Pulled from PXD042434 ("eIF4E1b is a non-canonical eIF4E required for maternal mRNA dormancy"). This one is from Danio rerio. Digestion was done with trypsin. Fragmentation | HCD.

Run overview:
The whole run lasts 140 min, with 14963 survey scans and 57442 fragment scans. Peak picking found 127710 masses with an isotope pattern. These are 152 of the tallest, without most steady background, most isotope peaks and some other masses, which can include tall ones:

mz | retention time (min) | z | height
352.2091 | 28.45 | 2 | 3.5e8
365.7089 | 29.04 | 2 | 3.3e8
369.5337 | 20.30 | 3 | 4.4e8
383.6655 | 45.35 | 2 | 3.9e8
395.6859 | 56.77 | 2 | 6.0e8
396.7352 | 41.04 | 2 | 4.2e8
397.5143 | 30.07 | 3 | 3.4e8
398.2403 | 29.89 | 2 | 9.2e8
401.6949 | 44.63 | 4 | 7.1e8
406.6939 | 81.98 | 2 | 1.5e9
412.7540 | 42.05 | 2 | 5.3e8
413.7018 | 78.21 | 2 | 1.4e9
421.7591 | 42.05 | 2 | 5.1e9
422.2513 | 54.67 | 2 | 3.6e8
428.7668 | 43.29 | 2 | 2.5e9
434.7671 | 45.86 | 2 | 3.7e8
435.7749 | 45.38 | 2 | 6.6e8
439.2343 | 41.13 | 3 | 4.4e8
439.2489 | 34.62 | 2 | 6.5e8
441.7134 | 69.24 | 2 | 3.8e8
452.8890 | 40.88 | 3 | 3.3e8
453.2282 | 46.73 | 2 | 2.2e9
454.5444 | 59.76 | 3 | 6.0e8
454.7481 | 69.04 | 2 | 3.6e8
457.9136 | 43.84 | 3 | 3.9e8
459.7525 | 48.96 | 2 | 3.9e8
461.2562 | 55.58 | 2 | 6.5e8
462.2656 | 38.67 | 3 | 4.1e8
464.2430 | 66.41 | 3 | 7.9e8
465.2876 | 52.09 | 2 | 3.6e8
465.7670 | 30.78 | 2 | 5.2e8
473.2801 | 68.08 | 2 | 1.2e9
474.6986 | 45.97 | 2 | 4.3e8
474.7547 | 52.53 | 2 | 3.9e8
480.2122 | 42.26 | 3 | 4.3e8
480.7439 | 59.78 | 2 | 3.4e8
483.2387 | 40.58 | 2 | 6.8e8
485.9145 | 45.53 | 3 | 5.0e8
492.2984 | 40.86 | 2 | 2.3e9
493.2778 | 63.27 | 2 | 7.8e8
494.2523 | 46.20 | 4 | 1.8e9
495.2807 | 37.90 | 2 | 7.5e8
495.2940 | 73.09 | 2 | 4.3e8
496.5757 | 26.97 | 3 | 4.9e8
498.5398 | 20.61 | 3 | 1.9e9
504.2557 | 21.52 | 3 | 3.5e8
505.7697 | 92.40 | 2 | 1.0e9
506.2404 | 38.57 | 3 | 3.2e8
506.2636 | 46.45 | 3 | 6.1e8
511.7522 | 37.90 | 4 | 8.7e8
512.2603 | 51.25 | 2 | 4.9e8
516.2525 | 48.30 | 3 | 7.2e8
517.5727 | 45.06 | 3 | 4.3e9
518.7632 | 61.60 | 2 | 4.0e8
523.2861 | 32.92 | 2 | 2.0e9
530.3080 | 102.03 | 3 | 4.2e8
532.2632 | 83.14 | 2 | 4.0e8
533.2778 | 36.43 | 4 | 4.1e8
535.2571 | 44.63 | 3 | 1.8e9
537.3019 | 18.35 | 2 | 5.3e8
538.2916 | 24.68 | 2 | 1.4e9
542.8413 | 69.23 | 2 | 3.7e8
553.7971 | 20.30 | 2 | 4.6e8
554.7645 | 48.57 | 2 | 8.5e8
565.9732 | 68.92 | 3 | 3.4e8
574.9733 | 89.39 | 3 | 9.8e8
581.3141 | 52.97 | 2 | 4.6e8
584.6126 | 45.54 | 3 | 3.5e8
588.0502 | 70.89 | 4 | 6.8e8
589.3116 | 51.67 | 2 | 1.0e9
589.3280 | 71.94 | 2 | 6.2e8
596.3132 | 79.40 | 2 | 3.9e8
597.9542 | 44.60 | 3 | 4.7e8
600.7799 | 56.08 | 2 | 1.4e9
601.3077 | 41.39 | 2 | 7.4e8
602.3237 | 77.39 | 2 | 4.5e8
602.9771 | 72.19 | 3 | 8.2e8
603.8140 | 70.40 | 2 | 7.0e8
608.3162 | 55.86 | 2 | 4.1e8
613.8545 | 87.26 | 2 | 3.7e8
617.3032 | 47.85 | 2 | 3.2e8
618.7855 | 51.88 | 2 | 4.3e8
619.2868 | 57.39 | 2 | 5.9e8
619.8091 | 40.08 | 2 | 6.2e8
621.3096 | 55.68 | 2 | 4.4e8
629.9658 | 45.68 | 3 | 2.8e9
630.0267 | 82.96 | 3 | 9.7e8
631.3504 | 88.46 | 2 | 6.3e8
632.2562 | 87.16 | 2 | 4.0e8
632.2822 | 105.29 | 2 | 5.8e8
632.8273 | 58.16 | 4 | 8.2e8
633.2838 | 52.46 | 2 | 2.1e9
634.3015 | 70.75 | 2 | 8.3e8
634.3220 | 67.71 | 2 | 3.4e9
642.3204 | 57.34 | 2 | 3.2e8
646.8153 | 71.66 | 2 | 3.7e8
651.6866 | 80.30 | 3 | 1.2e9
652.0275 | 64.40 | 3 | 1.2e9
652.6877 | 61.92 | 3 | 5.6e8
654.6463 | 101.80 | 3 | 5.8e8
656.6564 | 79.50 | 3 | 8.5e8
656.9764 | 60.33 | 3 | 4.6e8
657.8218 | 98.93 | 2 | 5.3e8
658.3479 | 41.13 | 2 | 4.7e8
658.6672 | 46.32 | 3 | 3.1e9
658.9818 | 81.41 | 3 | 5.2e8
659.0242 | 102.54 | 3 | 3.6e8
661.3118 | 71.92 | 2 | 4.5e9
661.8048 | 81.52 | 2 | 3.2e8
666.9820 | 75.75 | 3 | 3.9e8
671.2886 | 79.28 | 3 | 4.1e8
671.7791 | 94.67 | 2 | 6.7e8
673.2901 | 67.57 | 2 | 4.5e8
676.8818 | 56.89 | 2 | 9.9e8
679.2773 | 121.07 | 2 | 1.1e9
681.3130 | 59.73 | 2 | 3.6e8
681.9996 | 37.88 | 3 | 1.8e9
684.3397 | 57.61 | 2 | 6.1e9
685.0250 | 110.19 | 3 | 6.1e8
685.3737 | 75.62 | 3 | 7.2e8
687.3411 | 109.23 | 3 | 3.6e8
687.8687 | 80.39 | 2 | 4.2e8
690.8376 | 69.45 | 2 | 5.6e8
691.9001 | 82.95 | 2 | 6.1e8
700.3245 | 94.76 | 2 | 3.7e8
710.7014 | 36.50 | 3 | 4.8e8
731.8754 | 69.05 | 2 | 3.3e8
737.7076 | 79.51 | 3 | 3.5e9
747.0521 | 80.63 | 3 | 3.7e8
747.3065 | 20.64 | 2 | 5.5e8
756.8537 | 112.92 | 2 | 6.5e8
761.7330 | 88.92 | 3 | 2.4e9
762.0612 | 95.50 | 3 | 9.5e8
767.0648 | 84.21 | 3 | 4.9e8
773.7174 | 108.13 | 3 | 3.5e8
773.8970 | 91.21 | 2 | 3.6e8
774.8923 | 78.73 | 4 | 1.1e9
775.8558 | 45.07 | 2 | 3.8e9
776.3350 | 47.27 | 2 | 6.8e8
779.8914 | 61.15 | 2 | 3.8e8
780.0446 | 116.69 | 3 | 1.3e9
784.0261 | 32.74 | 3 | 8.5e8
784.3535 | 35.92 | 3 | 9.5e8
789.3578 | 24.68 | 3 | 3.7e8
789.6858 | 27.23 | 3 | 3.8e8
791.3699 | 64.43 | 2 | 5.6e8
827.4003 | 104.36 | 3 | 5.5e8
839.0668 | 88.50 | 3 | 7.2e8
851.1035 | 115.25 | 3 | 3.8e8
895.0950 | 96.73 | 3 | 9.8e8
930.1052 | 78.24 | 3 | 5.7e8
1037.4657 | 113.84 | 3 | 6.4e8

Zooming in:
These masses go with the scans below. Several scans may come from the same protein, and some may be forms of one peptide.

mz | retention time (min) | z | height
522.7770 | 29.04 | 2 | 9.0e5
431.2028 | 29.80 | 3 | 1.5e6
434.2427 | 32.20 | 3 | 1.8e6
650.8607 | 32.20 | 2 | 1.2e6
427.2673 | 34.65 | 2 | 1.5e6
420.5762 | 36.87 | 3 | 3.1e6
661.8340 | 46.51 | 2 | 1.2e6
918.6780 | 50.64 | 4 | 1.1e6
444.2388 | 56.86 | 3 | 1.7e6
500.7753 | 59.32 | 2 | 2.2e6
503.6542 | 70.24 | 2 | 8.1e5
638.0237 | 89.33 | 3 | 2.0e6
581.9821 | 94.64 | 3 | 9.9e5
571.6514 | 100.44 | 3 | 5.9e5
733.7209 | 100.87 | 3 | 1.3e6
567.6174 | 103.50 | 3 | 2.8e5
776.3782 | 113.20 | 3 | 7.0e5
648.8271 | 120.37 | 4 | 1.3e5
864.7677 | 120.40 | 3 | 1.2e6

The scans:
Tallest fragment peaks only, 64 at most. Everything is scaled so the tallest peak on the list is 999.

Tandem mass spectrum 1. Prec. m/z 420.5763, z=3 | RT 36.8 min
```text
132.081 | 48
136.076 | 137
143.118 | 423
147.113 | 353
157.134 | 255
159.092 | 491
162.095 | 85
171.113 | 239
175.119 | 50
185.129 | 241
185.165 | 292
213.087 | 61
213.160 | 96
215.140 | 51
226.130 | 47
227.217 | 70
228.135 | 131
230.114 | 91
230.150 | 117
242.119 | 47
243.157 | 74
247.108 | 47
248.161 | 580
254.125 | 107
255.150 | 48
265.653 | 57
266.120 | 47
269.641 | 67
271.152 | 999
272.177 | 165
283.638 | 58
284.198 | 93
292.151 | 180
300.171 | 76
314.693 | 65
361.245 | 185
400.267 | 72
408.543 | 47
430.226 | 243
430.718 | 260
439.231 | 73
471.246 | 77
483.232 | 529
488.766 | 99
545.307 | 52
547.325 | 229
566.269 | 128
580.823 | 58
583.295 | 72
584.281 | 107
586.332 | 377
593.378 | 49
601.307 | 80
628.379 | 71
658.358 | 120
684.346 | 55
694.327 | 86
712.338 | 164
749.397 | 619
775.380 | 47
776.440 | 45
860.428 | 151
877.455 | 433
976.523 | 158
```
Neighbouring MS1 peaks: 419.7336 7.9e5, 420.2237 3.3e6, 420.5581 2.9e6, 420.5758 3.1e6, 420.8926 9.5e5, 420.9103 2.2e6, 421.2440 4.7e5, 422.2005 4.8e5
Identified fragments:
147.113 y1 +K
400.267 y3 +RP
586.332 y5 +GE
749.397 y6 +Y
877.455 y7 +Q
439.231 y7^2+
976.523 y8 +V
488.766 y8^2+
545.307 y9^2+ +L
580.823 y10^2+ +A
171.113 b2 +VA
284.198 b3 +L
860.428 y7-17
430.226 y7-18^2+
430.718 y7-17^2+
143.118 a2
136.076 Imm-Y
Proposed peptides:
1. VALVQYGERPK [firm, 99%]
Source protein: Uncharacterized protein col6a3 isoform X1 (col6a3, A0AC58GGD6)
Likely co-fragmented peptide: RNPDTQWITK, 3+, precursor 420.22. Ions: y2 248.161, b2 271.152, y3 361.245, b4 483.232, y4 547.325, b5 584.281, b6 712.338

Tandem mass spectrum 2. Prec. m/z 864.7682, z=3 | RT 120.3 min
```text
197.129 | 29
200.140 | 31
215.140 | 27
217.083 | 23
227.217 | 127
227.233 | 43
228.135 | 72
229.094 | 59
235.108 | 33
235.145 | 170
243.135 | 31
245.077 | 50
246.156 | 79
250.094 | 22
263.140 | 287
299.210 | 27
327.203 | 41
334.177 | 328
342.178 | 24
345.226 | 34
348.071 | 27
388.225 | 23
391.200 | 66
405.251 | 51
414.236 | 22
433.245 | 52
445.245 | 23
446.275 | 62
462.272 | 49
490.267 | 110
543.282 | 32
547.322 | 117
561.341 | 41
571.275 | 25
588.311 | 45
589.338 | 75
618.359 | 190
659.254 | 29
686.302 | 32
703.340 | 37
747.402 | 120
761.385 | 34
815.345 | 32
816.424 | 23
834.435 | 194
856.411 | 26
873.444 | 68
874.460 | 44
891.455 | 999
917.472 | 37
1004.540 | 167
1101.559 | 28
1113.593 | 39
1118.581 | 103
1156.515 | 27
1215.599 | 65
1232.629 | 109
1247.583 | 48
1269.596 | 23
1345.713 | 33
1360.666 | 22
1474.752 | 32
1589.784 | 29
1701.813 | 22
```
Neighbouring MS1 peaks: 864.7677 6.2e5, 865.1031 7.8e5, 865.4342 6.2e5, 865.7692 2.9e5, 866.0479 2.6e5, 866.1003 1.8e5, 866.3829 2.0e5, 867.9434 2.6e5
Identified fragments:
246.156 y2 +AR
345.226 y3 +V
446.275 y4 +T
547.322 y5 +T
618.359 y6 +A
747.402 y7 +E
834.435 y8 +S
891.455 y9 +G
1004.540 y10 +L
1118.581 y11 +N
1232.629 y12 +N
1345.713 y13 +L
1474.752 y14 +E
1589.784 y15 +D
263.140 b2 +VY
334.177 b3 +A
433.245 b4 +V
490.267 b5 +G
589.338 b6 +V
761.385 b8 +GD
1247.583 b12
1360.666 b13 +L
816.424 y8-18
873.444 y9-18
1101.559 y11-17
1215.599 y12-17
235.145 a2
405.251 a4
462.272 a5
561.341 a6
200.140 int(LN-28)
215.140 int(IE-28)
217.083 int(SE)
228.135 int(LN)
229.094 int(NN)
235.108 int(YA)
243.135 int(IE)
245.077 int(ED)
327.203 int(AVGV)
342.178 int(LNN)
391.200 int(YAVG)
Proposed peptides:
1. VYAVGVGDIEDELNNLGSEATTVAR [firm, 99%]
Source protein: Uncharacterized protein col6a3 isoform X1 (col6a3, A0AC58GGD6)

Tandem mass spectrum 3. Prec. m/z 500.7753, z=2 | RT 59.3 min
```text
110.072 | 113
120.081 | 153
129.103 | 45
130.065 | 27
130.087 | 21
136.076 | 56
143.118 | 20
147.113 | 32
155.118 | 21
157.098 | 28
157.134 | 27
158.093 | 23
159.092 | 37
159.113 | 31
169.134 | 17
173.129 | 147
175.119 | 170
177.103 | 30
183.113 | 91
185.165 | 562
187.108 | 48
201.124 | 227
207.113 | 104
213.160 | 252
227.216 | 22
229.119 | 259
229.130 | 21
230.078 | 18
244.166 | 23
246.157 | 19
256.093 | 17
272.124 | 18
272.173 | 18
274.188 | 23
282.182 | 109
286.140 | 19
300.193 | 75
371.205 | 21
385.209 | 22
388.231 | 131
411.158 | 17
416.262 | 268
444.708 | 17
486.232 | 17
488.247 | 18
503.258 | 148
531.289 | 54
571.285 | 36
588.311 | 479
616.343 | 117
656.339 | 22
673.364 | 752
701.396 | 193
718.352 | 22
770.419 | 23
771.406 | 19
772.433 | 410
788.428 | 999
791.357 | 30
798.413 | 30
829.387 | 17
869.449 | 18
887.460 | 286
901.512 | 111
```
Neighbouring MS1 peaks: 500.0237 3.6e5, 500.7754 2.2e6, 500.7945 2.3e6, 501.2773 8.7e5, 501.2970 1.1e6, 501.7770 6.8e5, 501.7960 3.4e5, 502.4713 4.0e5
Identified fragments:
175.119 y1 +R
274.188 y2 +V
388.231 y3 +N
503.258 y4 +D
616.343 y5 +L
673.364 y6 +G
772.433 y7 +V
887.460 y8 +D
229.119 b2 +LD
385.209 b4 +VG
158.093 y1-17
371.205 y3-17
486.232 y4-17
656.339 y6-17
869.449 y8-18
201.124 a2
300.193 a3
272.124 int(DVG)
286.140 int(GLD)
Proposed peptides:
1. LDVGLDNVR [firm, 99%]
Source protein: Uncharacterized protein col6a3 isoform X1 (col6a3, A0AC58GGD6)
Likely co-fragmented peptide: VLSIGDGIAR, 2+, precursor 500.79. Ions: b2 213.160, y2 246.157, y4 416.262, y5 531.289, y6 588.311, y7 701.396, y8 788.428, y9 901.512

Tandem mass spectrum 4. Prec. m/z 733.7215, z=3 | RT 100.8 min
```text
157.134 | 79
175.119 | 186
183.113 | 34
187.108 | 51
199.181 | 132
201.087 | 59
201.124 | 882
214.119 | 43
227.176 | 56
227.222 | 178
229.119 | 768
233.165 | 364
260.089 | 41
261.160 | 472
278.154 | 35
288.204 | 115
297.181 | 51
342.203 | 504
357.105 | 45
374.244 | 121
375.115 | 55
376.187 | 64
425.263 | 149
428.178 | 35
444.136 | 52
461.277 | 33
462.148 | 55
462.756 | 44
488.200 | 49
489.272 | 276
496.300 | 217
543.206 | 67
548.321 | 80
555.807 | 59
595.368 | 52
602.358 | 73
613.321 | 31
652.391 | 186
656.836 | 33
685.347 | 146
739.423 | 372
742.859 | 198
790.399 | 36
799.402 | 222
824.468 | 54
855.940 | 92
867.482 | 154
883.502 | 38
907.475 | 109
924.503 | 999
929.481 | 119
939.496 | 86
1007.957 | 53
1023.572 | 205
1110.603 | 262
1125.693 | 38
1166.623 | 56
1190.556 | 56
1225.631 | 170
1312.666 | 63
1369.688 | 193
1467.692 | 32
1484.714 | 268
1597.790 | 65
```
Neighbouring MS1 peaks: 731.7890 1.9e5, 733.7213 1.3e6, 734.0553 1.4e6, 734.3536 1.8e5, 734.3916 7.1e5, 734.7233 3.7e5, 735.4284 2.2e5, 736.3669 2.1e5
Identified fragments:
175.119 y1 +R
288.204 y2 +I
425.263 y3 +H
496.300 y4 +A
595.368 y5 +V
652.391 y6 +G
739.423 y7 +S
867.482 y8 +Q
924.503 y9 +G
462.756 y9^2+
1023.572 y10 +V
1110.603 y11 +S
555.807 y11^2+
1225.631 y12 +D
613.321 y12^2+
1312.666 y13 +S
656.836 y13^2+
1369.688 y14 +G
685.347 y14^2+
1484.714 y15 +D
742.859 y15^2+
1597.790 y16 +I
799.402 y16^2+
855.940 y17^2+ +L
929.481 y18^2+ +F
229.119 b2 +DI
342.203 b3 +I
489.272 b4 +F
602.358 b5 +L
907.475 y9-17
1467.692 y15-17
790.399 y16-18^2+
201.124 a2
461.277 a4
187.108 int(SV)
199.181 int(II-28)
227.176 int(II)
233.165 int(IF-28)
260.089 int(DGS)
261.160 int(IF)
374.244 int(IIF)
375.115 int(DGSD)
Proposed peptides:
1. DIIFLIDGSDSVGQSGVAHIR [firm, 99%]
Source protein: Uncharacterized protein col6a3 isoform X1 (col6a3, A0AC58GGD6)
Likely co-fragmented peptide: EAVNLDYLPYLR, 2+, precursor 733.39. Ions: b2 201.087, y4 548.321, y6 824.468, y7 939.496, y9 1166.623

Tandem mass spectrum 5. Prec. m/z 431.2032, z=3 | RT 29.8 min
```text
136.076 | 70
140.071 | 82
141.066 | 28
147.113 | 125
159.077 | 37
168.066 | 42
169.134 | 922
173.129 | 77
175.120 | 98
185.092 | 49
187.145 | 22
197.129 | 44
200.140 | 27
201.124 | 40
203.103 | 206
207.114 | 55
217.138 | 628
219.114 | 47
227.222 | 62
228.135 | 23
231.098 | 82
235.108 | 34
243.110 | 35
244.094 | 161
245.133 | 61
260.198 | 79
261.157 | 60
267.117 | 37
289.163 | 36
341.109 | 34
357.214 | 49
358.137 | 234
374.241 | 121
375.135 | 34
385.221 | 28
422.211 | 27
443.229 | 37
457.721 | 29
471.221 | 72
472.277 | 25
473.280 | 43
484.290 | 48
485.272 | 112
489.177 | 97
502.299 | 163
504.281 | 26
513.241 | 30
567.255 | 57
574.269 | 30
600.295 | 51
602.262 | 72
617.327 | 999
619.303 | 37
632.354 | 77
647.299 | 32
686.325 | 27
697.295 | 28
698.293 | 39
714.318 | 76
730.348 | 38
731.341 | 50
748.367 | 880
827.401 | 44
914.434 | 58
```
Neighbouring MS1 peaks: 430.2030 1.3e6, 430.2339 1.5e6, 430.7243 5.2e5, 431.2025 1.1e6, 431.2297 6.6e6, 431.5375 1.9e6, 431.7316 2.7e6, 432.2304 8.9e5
Identified fragments:
147.113 y1 +K
261.157 y2 +N
513.241 y4 +HD
714.318 y6 +NS
827.401 y7 +L
914.434 y8 +S
457.721 y8^2+
231.098 b2 +TE
697.295 y6-17
203.103 a2
Proposed peptides:
1. TEFSLNSHDNK [good, 90%]
Source protein: Uncharacterized protein col6a3 isoform X1 (col6a3, A0AC58GGD6)
Likely co-fragmented peptide: LMDQNLK, 2+, precursor 431.23. Ions: b2 245.133, y2 260.198, y3 374.241, y4 502.299, b5 602.262, y5 617.327, y6 748.367

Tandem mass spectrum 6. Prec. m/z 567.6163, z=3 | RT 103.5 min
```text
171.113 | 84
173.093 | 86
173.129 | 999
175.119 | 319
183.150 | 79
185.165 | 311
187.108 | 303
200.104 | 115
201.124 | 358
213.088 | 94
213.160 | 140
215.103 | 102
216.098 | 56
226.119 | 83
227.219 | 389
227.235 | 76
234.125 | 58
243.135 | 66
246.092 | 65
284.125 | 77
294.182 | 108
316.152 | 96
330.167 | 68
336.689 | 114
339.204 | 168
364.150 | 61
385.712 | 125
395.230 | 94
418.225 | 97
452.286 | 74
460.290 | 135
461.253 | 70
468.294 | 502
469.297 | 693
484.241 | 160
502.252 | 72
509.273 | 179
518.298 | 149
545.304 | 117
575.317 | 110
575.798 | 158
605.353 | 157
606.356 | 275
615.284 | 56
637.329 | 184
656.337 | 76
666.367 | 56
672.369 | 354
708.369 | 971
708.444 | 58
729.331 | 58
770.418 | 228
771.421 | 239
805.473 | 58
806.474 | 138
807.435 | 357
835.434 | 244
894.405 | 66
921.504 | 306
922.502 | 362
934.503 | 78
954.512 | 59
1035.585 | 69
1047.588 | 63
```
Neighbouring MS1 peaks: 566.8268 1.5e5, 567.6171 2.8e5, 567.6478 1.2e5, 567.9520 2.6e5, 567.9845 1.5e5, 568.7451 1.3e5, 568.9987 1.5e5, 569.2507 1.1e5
Identified fragments:
294.182 y2 +FK
395.230 y3 +T
509.273 y4 +N
637.329 y5 +Q
708.369 y6 +A
807.435 y7 +V
954.512 y8 +F
201.124 b2 +SL
330.167 b3 +E
502.252 b5 +TA
894.405 b8 +MNF
484.241 b5-18
615.284 b6-18
729.331 b7-18
173.129 a2
Proposed peptides:
1. SLETAMNFVAQNTFK [firm, 99%]
Source protein: Uncharacterized protein col6a3 isoform X1 (col6a3, A0AC58GGD6)

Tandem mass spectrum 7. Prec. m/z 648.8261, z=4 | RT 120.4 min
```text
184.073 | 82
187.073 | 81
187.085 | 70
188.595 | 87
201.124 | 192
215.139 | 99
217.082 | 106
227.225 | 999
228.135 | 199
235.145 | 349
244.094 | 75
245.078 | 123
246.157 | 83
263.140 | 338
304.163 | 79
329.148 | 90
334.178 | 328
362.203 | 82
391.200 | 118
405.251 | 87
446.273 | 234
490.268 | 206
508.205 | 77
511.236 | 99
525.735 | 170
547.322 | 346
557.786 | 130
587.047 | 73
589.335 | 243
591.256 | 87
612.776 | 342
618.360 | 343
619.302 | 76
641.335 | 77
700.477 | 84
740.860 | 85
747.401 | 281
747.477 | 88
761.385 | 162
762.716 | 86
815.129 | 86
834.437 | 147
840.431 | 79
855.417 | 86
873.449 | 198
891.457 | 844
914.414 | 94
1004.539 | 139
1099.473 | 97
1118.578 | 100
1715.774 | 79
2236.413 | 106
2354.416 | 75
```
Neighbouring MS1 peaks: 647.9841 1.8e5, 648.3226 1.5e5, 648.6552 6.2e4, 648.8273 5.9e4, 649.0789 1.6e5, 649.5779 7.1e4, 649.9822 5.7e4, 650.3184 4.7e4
Same neutral mass as scan 2, at another charge and at about the same time. Recurring here: that scan's y4, y5, y6, y7, y8, y9, y10 and y11.
Identified fragments:
246.157 y2 +AR
446.273 y4 +TV
547.322 y5 +T
618.360 y6 +A
747.401 y7 +E
834.437 y8 +S
891.457 y9 +G
1004.539 y10 +L
1118.578 y11 +N
263.140 b2 +VY
334.178 b3 +A
490.268 b5 +VG
589.335 b6 +V
761.385 b8 +GD
873.449 y9-18
235.145 a2
201.124 int(TV)
217.082 int(SE)
228.135 int(LN)
245.078 int(ED)
329.148 int(GVGD)
391.200 int(YAVG)
Proposed peptides:
1. VYAVGVGDIEDELNNLGSEATTVAR [firm, 99%]
Source protein: Uncharacterized protein col6a3 isoform X1 (col6a3, A0AC58GGD6)

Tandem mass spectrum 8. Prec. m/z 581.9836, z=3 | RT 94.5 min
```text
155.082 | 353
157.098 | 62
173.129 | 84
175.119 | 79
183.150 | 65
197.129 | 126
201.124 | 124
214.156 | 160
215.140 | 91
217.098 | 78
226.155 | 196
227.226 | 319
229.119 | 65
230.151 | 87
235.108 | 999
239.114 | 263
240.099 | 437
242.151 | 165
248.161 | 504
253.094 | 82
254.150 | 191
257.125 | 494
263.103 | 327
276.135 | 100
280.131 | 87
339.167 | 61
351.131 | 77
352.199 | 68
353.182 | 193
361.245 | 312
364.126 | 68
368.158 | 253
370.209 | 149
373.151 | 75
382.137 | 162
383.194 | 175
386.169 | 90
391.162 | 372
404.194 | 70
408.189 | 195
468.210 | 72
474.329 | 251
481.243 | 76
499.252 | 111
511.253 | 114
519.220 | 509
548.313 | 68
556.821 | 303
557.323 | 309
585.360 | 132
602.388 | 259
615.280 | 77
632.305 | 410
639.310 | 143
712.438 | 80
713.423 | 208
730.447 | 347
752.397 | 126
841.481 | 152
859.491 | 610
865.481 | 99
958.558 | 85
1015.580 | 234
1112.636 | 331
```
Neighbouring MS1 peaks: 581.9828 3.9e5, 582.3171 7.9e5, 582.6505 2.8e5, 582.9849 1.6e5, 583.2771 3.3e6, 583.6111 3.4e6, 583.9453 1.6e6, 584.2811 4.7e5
Identified fragments:
248.161 y2 +TK
361.245 y3 +L
474.329 y4 +L
602.388 y5 +Q
730.447 y6 +Q
859.491 y7 +E
958.558 y8 +V
1015.580 y9 +G
1112.636 y10 +P
556.821 y10^2+
263.103 b2 +DF
391.162 b3 +Q
519.220 b4 +Q
632.305 b5 +L
230.151 y2-18
585.360 y5-17
712.438 y6-18
713.423 y6-17
841.481 y7-18
548.313 y10-17^2+
373.151 b3-18
615.280 b5-17
235.108 a2
155.082 int(PG)
157.098 int(GV)
197.129 int(LT-18)
201.124 int(VE-28)
214.156 int(QL-28)
215.140 int(LT)
229.119 int(VE)
242.151 int(QL)
254.150 int(PGV)
257.125 int(QQ)
276.135 int(FQ)
368.158 int(EQQ-18)
370.209 int(QQL)
383.194 int(PGVE)
386.169 int(EQQ)
404.194 int(FQQ)
499.252 int(EQQL)
511.253 int(PGVEQ)
639.310 int(PGVEQQ)
557.323 y10^2+ isotope
Proposed peptides:
1. DFQQLPGVEQQLLTK [firm, 99%]
Source protein: Uncharacterized protein col6a3 isoform X1 (col6a3, A0AC58GGD6)

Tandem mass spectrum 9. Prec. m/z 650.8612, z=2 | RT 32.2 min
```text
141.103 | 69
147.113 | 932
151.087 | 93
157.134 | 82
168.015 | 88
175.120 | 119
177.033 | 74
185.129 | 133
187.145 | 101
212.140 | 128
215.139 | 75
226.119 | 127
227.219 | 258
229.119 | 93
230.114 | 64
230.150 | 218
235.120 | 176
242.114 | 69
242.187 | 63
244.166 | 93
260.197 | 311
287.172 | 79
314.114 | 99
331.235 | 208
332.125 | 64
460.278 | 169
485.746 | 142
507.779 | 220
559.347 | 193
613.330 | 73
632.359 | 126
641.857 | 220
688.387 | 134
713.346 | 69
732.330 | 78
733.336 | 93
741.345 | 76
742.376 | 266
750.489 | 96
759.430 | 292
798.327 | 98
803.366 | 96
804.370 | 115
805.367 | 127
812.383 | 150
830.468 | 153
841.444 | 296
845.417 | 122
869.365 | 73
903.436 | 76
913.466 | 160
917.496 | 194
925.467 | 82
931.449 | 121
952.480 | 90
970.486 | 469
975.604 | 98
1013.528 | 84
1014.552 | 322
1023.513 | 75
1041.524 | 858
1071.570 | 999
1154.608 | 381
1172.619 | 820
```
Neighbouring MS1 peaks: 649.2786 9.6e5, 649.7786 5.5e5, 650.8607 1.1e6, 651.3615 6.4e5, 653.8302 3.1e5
Identified fragments:
147.113 y1 +K
260.197 y2 +I
331.235 y3 +A
460.278 y4 +E
559.347 y5 +V
688.387 y6 +E
759.430 y7 +A
830.468 y8 +A
917.496 y9 +S
1014.552 y10 +P
507.779 y10^2+
1071.570 y11 +G
1172.619 y12 +T
230.150 b2 +KT
287.172 b3 +G
613.330 b7
742.376 b8 +E
841.444 b9 +V
970.486 b10 +E
485.746 b10^2+
1041.524 b11 +A
1154.608 b12 +I
242.187 y2-18
212.140 b2-18
952.480 b10-18
1023.513 b11-18
1013.528 a11
641.857 parent-18^2+
157.134 int(AI-28)
185.129 int(AI)
229.119 int(EV)
230.114 int(SAA)
242.114 int(GPS)
Proposed peptides:
1. KTGPSAAEVEAIK [firm, 99%]
Source protein: Small nuclear ribonucleoprotein polypeptide A' (snrpa1, F1R300)

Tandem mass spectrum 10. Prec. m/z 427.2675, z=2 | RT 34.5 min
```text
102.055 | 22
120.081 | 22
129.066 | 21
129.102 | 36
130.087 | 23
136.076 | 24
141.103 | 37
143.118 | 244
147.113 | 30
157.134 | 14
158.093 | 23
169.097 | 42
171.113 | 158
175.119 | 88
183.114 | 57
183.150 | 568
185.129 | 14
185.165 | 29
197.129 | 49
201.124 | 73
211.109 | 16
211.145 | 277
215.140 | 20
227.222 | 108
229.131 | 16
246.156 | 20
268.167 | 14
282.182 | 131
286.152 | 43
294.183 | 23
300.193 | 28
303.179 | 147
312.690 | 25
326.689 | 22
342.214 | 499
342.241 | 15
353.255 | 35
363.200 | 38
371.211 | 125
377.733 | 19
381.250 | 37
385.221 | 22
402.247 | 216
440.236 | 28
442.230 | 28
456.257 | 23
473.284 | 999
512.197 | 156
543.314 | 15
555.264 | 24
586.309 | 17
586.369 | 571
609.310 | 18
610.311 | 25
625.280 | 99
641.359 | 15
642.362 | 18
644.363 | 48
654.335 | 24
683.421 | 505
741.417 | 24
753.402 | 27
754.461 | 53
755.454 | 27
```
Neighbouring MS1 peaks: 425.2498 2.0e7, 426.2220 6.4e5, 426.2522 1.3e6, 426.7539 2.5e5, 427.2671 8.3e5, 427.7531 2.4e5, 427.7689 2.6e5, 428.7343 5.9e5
Identified fragments:
175.119 y1 +R
246.156 y2 +A
303.179 y3 +G
402.247 y4 +V
473.284 y5 +A
586.369 y6 +L
683.421 y7 +P
342.214 y7^2+
754.461 y8 +A
377.733 y8^2+
171.113 b2 +VA
268.167 b3 +P
381.250 b4 +L
158.093 y1-17
229.131 y2-17
286.152 y3-17
385.221 y4-17
456.257 y5-17
143.118 a2
353.255 a4
129.066 int(GA)
141.103 int(AP-28)
157.134 int(LA-28)
169.097 int(AP)
183.150 int(PL-28)
185.129 int(LA)
211.145 int(PL)
282.182 int(APL)
Proposed peptides:
1. VAPLAVGAR [firm, 99%]
Source protein: Uncharacterized protein col6a3 isoform X1 (col6a3, A0AC58GGD6)

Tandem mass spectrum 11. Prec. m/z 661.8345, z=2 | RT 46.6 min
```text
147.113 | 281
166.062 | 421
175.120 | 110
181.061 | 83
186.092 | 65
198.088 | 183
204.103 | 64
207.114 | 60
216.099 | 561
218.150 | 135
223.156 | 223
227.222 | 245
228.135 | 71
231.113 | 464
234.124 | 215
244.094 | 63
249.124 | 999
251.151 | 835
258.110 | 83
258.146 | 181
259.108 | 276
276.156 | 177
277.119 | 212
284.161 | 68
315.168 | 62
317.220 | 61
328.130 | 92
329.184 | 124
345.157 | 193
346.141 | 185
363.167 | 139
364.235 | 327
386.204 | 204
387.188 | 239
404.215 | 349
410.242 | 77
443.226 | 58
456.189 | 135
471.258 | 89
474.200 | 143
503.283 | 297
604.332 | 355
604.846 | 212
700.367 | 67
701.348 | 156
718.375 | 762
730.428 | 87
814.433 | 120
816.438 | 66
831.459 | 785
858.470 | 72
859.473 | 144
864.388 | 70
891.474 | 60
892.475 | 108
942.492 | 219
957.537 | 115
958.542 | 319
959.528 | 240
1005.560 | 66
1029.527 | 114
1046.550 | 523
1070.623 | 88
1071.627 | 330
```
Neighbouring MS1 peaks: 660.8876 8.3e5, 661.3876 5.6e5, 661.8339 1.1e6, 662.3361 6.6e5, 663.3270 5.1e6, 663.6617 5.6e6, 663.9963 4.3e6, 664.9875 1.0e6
Identified fragments:
147.113 y1 +K
276.156 y2 +E
404.215 y3 +Q
503.283 y4 +V
604.332 y5 +T
718.375 y6 +N
831.459 y7 +L
1046.550 y9 +SQ
277.119 b2 +EF
258.146 y2-18
386.204 y3-18
387.188 y3-17
700.367 y6-18
701.348 y6-17
814.433 y7-17
942.492 y8-17
471.258 y8-18^2+
1029.527 y9-17
259.108 b2-18
346.141 b3-18
474.200 b4-18
249.124 a2
198.088 int(SQ-18)
216.099 int(SQ)
228.135 int(LN)
258.110 int(QE)
315.168 int(NTV)
329.184 int(SQL)
345.157 int(FSQ-18)
363.167 int(FSQ)
443.226 int(SQLN)
Proposed peptides:
1. EFSQLNTVQEK [firm, 99%]
Source protein: Uncharacterized protein col6a3 isoform X1 (col6a3, A0AC58GGD6)

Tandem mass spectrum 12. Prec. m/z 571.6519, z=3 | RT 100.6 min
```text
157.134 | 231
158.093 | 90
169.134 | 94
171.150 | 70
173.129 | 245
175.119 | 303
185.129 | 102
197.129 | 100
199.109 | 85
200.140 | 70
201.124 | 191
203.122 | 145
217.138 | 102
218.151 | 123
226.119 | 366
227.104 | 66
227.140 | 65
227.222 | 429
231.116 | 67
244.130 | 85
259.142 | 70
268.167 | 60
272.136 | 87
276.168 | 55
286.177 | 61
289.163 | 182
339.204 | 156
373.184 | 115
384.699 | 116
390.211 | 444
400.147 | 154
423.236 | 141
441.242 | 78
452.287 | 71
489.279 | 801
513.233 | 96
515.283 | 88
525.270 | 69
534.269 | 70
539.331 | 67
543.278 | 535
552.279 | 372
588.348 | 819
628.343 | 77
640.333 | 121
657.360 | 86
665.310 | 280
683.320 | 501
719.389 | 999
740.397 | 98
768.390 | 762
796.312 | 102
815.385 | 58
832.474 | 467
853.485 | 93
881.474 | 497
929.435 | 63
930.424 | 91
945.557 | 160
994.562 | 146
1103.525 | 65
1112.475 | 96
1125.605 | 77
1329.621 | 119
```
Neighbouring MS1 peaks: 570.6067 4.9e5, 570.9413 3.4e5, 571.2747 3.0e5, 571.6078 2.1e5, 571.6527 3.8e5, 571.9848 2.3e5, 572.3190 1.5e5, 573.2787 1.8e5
Identified fragments:
175.119 y1 +R
289.163 y3 +GG
390.211 y4 +T
489.279 y5 +V
588.348 y6 +V
719.389 y7 +M
832.474 y8 +L
945.557 y9 +I
244.130 b2 +KD
543.278 b5 +EGI
640.333 b6 +P
768.390 b7 +Q
384.699 b7^2+
881.474 b8 +I
441.242 b8^2+
994.562 b9 +L
1125.605 b10 +M
158.093 y1-17
272.136 y3-17
373.184 y4-17
226.119 b2-18
227.104 b2-17
525.270 b5-18
515.283 a5
740.397 a7
853.485 a8
173.129 int(VT-28)
201.124 int(VT)
203.122 int(MV-28)
231.116 int(MV)
268.167 int(GIP)
339.204 int(IPQ)
452.287 int(IPQI)
Proposed peptides:
1. KDEGIPQILMVVTGGR [firm, 99%]
Source protein: Uncharacterized protein col6a3 isoform X1 (col6a3, A0AC58GGD6)

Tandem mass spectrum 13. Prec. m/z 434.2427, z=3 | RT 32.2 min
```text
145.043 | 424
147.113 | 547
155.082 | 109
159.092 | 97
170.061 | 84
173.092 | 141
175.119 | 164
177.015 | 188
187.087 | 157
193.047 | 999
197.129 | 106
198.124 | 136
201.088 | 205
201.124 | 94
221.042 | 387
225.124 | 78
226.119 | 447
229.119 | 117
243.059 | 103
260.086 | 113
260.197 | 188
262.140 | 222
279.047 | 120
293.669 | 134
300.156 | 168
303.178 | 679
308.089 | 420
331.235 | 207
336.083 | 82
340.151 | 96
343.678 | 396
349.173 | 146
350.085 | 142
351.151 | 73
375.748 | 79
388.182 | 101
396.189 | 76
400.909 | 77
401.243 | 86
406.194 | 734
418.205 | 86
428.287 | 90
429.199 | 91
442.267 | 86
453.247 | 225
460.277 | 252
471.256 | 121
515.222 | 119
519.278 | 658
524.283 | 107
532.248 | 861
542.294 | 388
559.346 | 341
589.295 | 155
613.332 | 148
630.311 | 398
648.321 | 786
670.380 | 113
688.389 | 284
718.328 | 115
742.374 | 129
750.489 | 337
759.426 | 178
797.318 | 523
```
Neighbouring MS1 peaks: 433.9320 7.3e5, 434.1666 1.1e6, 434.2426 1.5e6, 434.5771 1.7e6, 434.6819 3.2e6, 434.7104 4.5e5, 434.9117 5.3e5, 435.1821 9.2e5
Same neutral mass as scan 9, at another charge and at about the same time. Shared peaks include scan 9's b8, y1, y2, y3, y4, y5, y6 and y7.
Identified fragments:
147.113 y1 +K
260.197 y2 +I
331.235 y3 +A
460.277 y4 +E
559.346 y5 +V
688.389 y6 +E
759.426 y7 +A
471.256 b5
542.294 b6 +A
613.332 b7 +A
742.374 b8 +E
442.267 y4-18
670.380 y6-18
453.247 b5-18
524.283 b6-18
300.156 int(AEV)
429.199 int(AEVE)
Proposed peptides:
1. KTGPSAAEVEAIK [firm, 99%]
Source protein: Small nuclear ribonucleoprotein polypeptide A' (snrpa1, F1R300)

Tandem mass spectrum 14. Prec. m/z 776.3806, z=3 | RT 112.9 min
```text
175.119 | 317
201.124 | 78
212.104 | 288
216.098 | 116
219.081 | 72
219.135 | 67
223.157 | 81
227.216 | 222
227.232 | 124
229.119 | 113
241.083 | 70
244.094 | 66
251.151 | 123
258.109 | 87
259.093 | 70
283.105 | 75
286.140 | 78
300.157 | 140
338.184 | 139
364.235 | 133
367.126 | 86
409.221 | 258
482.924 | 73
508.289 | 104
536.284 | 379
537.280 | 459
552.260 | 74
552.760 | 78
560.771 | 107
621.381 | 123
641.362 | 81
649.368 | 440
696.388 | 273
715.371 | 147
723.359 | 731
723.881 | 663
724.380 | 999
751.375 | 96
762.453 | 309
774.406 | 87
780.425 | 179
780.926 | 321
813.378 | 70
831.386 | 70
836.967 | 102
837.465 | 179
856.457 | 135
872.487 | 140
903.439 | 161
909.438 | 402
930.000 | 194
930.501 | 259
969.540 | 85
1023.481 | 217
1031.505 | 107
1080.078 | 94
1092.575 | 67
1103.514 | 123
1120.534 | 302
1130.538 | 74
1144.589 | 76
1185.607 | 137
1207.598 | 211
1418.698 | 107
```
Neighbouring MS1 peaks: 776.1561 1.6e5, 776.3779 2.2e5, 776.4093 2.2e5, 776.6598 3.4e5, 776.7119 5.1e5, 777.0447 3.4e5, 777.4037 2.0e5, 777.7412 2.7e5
Identified fragments:
175.119 y1 +R
338.184 y2 +Y
409.221 y3 +A
537.280 y4 +Q
723.359 y5 +W
909.438 y6 +W
1023.481 y7 +N
1120.534 y8 +P
560.771 y8^2+
286.140 b3 +GDI
536.284 b5 +LH
649.368 b6 +I
762.453 b7 +I
1092.575 b10 +SQD
1207.598 b11 +D
1418.698 b13 +PN
1103.514 y8-17
552.260 y8-17^2+
508.289 a5
201.124 int(IS)
212.104 int(PN)
216.098 int(SQ)
223.157 int(LH-28)
229.119 int(DI)
244.094 int(QD)
251.151 int(LH)
364.235 int(ILH)
552.760 y8-17^2+ isotope
Proposed peptides:
1. GDILHIISQDDPNWWQAYR [firm, 99%]
Source protein: Protein PALS1 (pals1a, Q8JHF4)

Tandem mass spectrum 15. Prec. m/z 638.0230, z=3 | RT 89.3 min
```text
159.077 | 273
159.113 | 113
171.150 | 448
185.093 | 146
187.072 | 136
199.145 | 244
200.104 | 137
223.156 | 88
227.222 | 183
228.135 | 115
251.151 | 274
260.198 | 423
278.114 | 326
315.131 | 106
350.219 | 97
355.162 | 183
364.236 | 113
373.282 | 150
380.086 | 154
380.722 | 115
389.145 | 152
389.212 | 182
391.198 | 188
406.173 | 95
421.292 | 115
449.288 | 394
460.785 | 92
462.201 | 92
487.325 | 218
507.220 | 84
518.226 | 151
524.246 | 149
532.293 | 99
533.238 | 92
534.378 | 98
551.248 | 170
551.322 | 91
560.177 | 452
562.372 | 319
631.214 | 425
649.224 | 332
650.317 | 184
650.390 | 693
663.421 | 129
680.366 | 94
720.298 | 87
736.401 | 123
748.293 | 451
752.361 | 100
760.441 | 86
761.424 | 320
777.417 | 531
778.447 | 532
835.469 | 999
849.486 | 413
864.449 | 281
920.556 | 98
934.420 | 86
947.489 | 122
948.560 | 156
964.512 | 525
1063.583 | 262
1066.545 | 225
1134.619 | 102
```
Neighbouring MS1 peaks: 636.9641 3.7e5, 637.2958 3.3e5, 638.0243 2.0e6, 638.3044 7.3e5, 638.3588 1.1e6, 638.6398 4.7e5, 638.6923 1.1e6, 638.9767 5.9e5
Identified fragments:
260.198 y2 +LK
373.282 y3 +I
487.325 y4 +N
650.390 y5 +Y
849.486 y7 +AQ
964.512 y8 +D
199.145 b2 +VV
449.288 b4 +IH
562.372 b5 +L
663.421 b6 +T
778.447 b7 +D
835.469 b8 +G
948.560 b9 +L
1063.583 b10 +D
532.293 b10^2+
1134.619 b11 +A
761.424 y6-17
947.489 y8-17
760.441 b7-18
380.722 b7-18^2+
171.150 a2
421.292 a4
534.378 a5
920.556 a9
159.077 int(DA-28)
187.072 int(DA)
200.104 int(AQ)
223.156 int(IH-28)
228.135 int(NI)
251.151 int(IH)
278.114 int(YN)
315.131 int(DAQ)
350.219 int(VIH)
364.236 int(IHL)
391.198 int(YNI)
406.173 int(QYN)
Proposed peptides:
1. VVIHLTDGLDAQYNILK [firm, 99%]
Source protein: Uncharacterized protein col6a3 isoform X1 (col6a3, A0AC58GGD6)

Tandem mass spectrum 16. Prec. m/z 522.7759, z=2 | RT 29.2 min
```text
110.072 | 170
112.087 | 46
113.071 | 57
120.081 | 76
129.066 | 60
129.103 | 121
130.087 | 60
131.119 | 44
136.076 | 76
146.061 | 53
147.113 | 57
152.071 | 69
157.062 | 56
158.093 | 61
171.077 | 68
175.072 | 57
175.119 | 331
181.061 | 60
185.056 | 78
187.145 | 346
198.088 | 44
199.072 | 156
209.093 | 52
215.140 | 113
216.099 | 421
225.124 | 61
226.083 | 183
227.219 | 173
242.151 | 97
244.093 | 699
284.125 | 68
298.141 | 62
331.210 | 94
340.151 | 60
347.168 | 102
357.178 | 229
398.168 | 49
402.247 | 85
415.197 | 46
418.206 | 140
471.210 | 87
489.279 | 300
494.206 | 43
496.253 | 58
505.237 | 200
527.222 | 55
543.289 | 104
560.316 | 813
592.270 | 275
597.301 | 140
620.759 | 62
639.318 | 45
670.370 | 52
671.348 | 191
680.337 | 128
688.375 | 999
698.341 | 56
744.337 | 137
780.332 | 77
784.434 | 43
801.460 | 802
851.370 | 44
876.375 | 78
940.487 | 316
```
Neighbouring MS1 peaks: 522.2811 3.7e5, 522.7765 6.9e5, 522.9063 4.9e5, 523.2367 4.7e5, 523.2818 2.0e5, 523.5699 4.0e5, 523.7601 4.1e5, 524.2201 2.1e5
Identified fragments:
175.119 y1 +R
331.210 y3 +GV
402.247 y4 +A
489.279 y5 +S
560.316 y6 +A
688.375 y7 +Q
801.460 y8 +L
244.093 b2 +NE
357.178 b3 +L
158.093 y1-17
543.289 y6-17
670.370 y7-18
671.348 y7-17
784.434 y8-17
226.083 b2-18
340.151 b3-17
216.099 a2
129.066 int(AG)
242.151 int(LQ)
112.087 Imm-R-17
Proposed peptides:
1. NELQASAGVR [firm, 99%]
Source protein: Uncharacterized protein col6a3 isoform X1 (col6a3, A0AC58GGD6)

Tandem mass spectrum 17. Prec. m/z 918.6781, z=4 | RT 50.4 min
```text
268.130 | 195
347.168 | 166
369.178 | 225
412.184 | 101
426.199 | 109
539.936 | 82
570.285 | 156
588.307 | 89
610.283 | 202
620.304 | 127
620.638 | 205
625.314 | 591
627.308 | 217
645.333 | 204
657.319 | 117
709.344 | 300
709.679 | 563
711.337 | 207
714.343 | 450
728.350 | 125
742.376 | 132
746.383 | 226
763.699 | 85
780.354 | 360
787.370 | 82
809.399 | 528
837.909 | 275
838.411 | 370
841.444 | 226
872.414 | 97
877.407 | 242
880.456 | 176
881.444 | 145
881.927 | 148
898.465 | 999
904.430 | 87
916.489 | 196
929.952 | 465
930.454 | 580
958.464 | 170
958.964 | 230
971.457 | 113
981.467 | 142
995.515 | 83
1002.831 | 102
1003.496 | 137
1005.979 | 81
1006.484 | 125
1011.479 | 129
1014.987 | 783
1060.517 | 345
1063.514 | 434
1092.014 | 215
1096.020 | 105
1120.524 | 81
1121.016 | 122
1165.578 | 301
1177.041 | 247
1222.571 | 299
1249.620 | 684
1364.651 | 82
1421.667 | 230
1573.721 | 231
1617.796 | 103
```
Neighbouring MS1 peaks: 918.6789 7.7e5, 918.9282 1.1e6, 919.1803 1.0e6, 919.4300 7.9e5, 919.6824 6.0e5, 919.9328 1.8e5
Identified fragments: -
Proposed peptides: unassigned

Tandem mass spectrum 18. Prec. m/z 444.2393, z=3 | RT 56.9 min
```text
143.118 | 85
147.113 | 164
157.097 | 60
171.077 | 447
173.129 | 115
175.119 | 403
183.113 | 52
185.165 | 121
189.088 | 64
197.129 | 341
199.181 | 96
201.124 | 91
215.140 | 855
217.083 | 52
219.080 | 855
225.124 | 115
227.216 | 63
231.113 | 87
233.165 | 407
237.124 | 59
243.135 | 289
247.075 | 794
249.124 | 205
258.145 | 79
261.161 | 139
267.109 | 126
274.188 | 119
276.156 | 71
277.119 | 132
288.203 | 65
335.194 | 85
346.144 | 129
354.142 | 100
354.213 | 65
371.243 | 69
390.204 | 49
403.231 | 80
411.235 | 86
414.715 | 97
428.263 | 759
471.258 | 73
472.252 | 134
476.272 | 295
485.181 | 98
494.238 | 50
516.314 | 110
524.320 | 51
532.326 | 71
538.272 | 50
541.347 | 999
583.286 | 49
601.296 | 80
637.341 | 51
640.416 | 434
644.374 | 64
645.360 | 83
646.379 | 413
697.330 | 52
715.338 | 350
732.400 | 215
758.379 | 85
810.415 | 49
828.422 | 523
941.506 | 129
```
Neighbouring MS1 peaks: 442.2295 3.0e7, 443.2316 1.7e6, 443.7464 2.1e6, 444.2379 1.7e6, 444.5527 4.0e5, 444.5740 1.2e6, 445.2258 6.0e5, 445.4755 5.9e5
Identified fragments:
147.113 y1 +K
335.194 y3 +ST
472.252 y4 +H
601.296 y5 +E
715.338 y6 +N
828.422 y7 +L
414.715 y7^2+
941.506 y8 +L
471.258 y8^2+
243.135 b2 +LE
390.204 b3 +F
583.286 y5-18
697.330 y6-18
810.415 y7-18
225.124 b2-18
215.140 a2
494.238 int(LNEH)
Proposed peptides:
1. LEFLLNEHSTK [firm, 99%]
Source protein: Uncharacterized protein col6a3 isoform X1 (col6a3, A0AC58GGD6)
Likely co-fragmented peptide: HESMISELEVR, 3+, precursor 443.89. Ions: y1 175.119, b2 267.109, y2 274.188, b3 354.142, y3 403.231, b4 485.181, y4 516.314, y5 645.360

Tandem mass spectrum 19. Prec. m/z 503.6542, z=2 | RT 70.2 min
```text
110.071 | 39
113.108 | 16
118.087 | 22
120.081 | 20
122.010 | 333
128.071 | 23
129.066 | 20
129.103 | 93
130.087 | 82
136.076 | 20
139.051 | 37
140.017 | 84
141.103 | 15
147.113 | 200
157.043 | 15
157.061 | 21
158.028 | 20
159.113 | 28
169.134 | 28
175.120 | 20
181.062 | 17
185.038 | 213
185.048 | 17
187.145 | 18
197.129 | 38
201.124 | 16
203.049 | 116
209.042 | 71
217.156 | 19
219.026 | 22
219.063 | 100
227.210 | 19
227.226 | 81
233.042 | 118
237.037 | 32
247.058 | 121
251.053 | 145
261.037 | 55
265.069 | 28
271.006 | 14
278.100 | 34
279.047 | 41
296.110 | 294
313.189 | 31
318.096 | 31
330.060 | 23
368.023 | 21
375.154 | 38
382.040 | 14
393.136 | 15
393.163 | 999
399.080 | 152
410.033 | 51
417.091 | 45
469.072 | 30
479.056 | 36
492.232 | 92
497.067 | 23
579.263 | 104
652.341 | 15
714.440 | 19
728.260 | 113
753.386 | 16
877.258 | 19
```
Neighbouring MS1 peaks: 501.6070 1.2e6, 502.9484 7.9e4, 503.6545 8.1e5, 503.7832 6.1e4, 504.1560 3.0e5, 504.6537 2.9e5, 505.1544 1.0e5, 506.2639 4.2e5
Identified fragments:
147.113 y1 +K
296.110 y2 +C[+45.9877]
393.163 y3 +P
492.232 y4 +V
579.263 y5 +S
728.260 y6 +C[+45.9877]
877.258 y7 +C[+45.9877]
279.047 b2 +EC[+45.9877]
129.103 y1-18
130.087 y1-17
278.100 y2-18
375.154 y3-18
261.037 b2-18
410.033 b3-18
497.067 b4-18
251.053 a2
169.134 int(VP-28)
197.129 int(VP)
209.042 int(C[+45.9877]S-28)
219.026 int(C[+45.9877]S-18)
219.063 int(PC[+45.9877]-28)
237.037 int(C[+45.9877]S)
247.058 int(PC[+45.9877])
Proposed peptides:
1. EC[+45.9877]C[+45.9877]SVPC[+45.9877]K [good, 90%]
Source protein: Uncharacterized protein col6a3 isoform X1 (col6a3, A0AC58GGD6)

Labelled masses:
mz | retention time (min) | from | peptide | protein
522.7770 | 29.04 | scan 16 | NELQASAGVR | col6a3
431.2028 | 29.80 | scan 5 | TEFSLNSHDNK | col6a3
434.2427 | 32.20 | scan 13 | KTGPSAAEVEAIK | snrpa1
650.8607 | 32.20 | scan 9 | KTGPSAAEVEAIK | snrpa1
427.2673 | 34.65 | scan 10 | VAPLAVGAR | col6a3
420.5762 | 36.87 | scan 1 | VALVQYGERPK | col6a3
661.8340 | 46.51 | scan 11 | EFSQLNTVQEK | col6a3
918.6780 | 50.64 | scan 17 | unassigned | -
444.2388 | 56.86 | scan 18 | LEFLLNEHSTK | col6a3
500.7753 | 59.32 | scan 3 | LDVGLDNVR | col6a3
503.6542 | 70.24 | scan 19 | EC[+45.9877]C[+45.9877]SVPC[+45.9877]K | col6a3
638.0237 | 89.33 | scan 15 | VVIHLTDGLDAQYNILK | col6a3
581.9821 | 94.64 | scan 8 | DFQQLPGVEQQLLTK | col6a3
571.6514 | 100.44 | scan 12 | KDEGIPQILMVVTGGR | col6a3
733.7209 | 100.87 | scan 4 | DIIFLIDGSDSVGQSGVAHIR | col6a3
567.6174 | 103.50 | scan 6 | SLETAMNFVAQNTFK | col6a3
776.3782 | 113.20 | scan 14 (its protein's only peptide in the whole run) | GDILHIISQDDPNWWQAYR | pals1a (rests on one peptide)
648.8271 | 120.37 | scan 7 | VYAVGVGDIEDELNNLGSEATTVAR | col6a3
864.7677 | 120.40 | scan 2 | VYAVGVGDIEDELNNLGSEATTVAR | col6a3

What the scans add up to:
- Scans 1, 2, 3, 4, 5, 6, 7, 8, 10, 11, 12, 15, 16, 18 and 19: 14 peptides of Uncharacterized protein col6a3 isoform X1 (col6a3, A0AC58GGD6). These scans cover residues 801-811, 11839-11847, 11859-11869, 11941-11949, 11971-11985, 12010-12030, 12049-12070, 12100-12109, 12312-12327, 12346-12370, 12519-12535, 12600-12607 and 13058-13072 of its 13818 residues.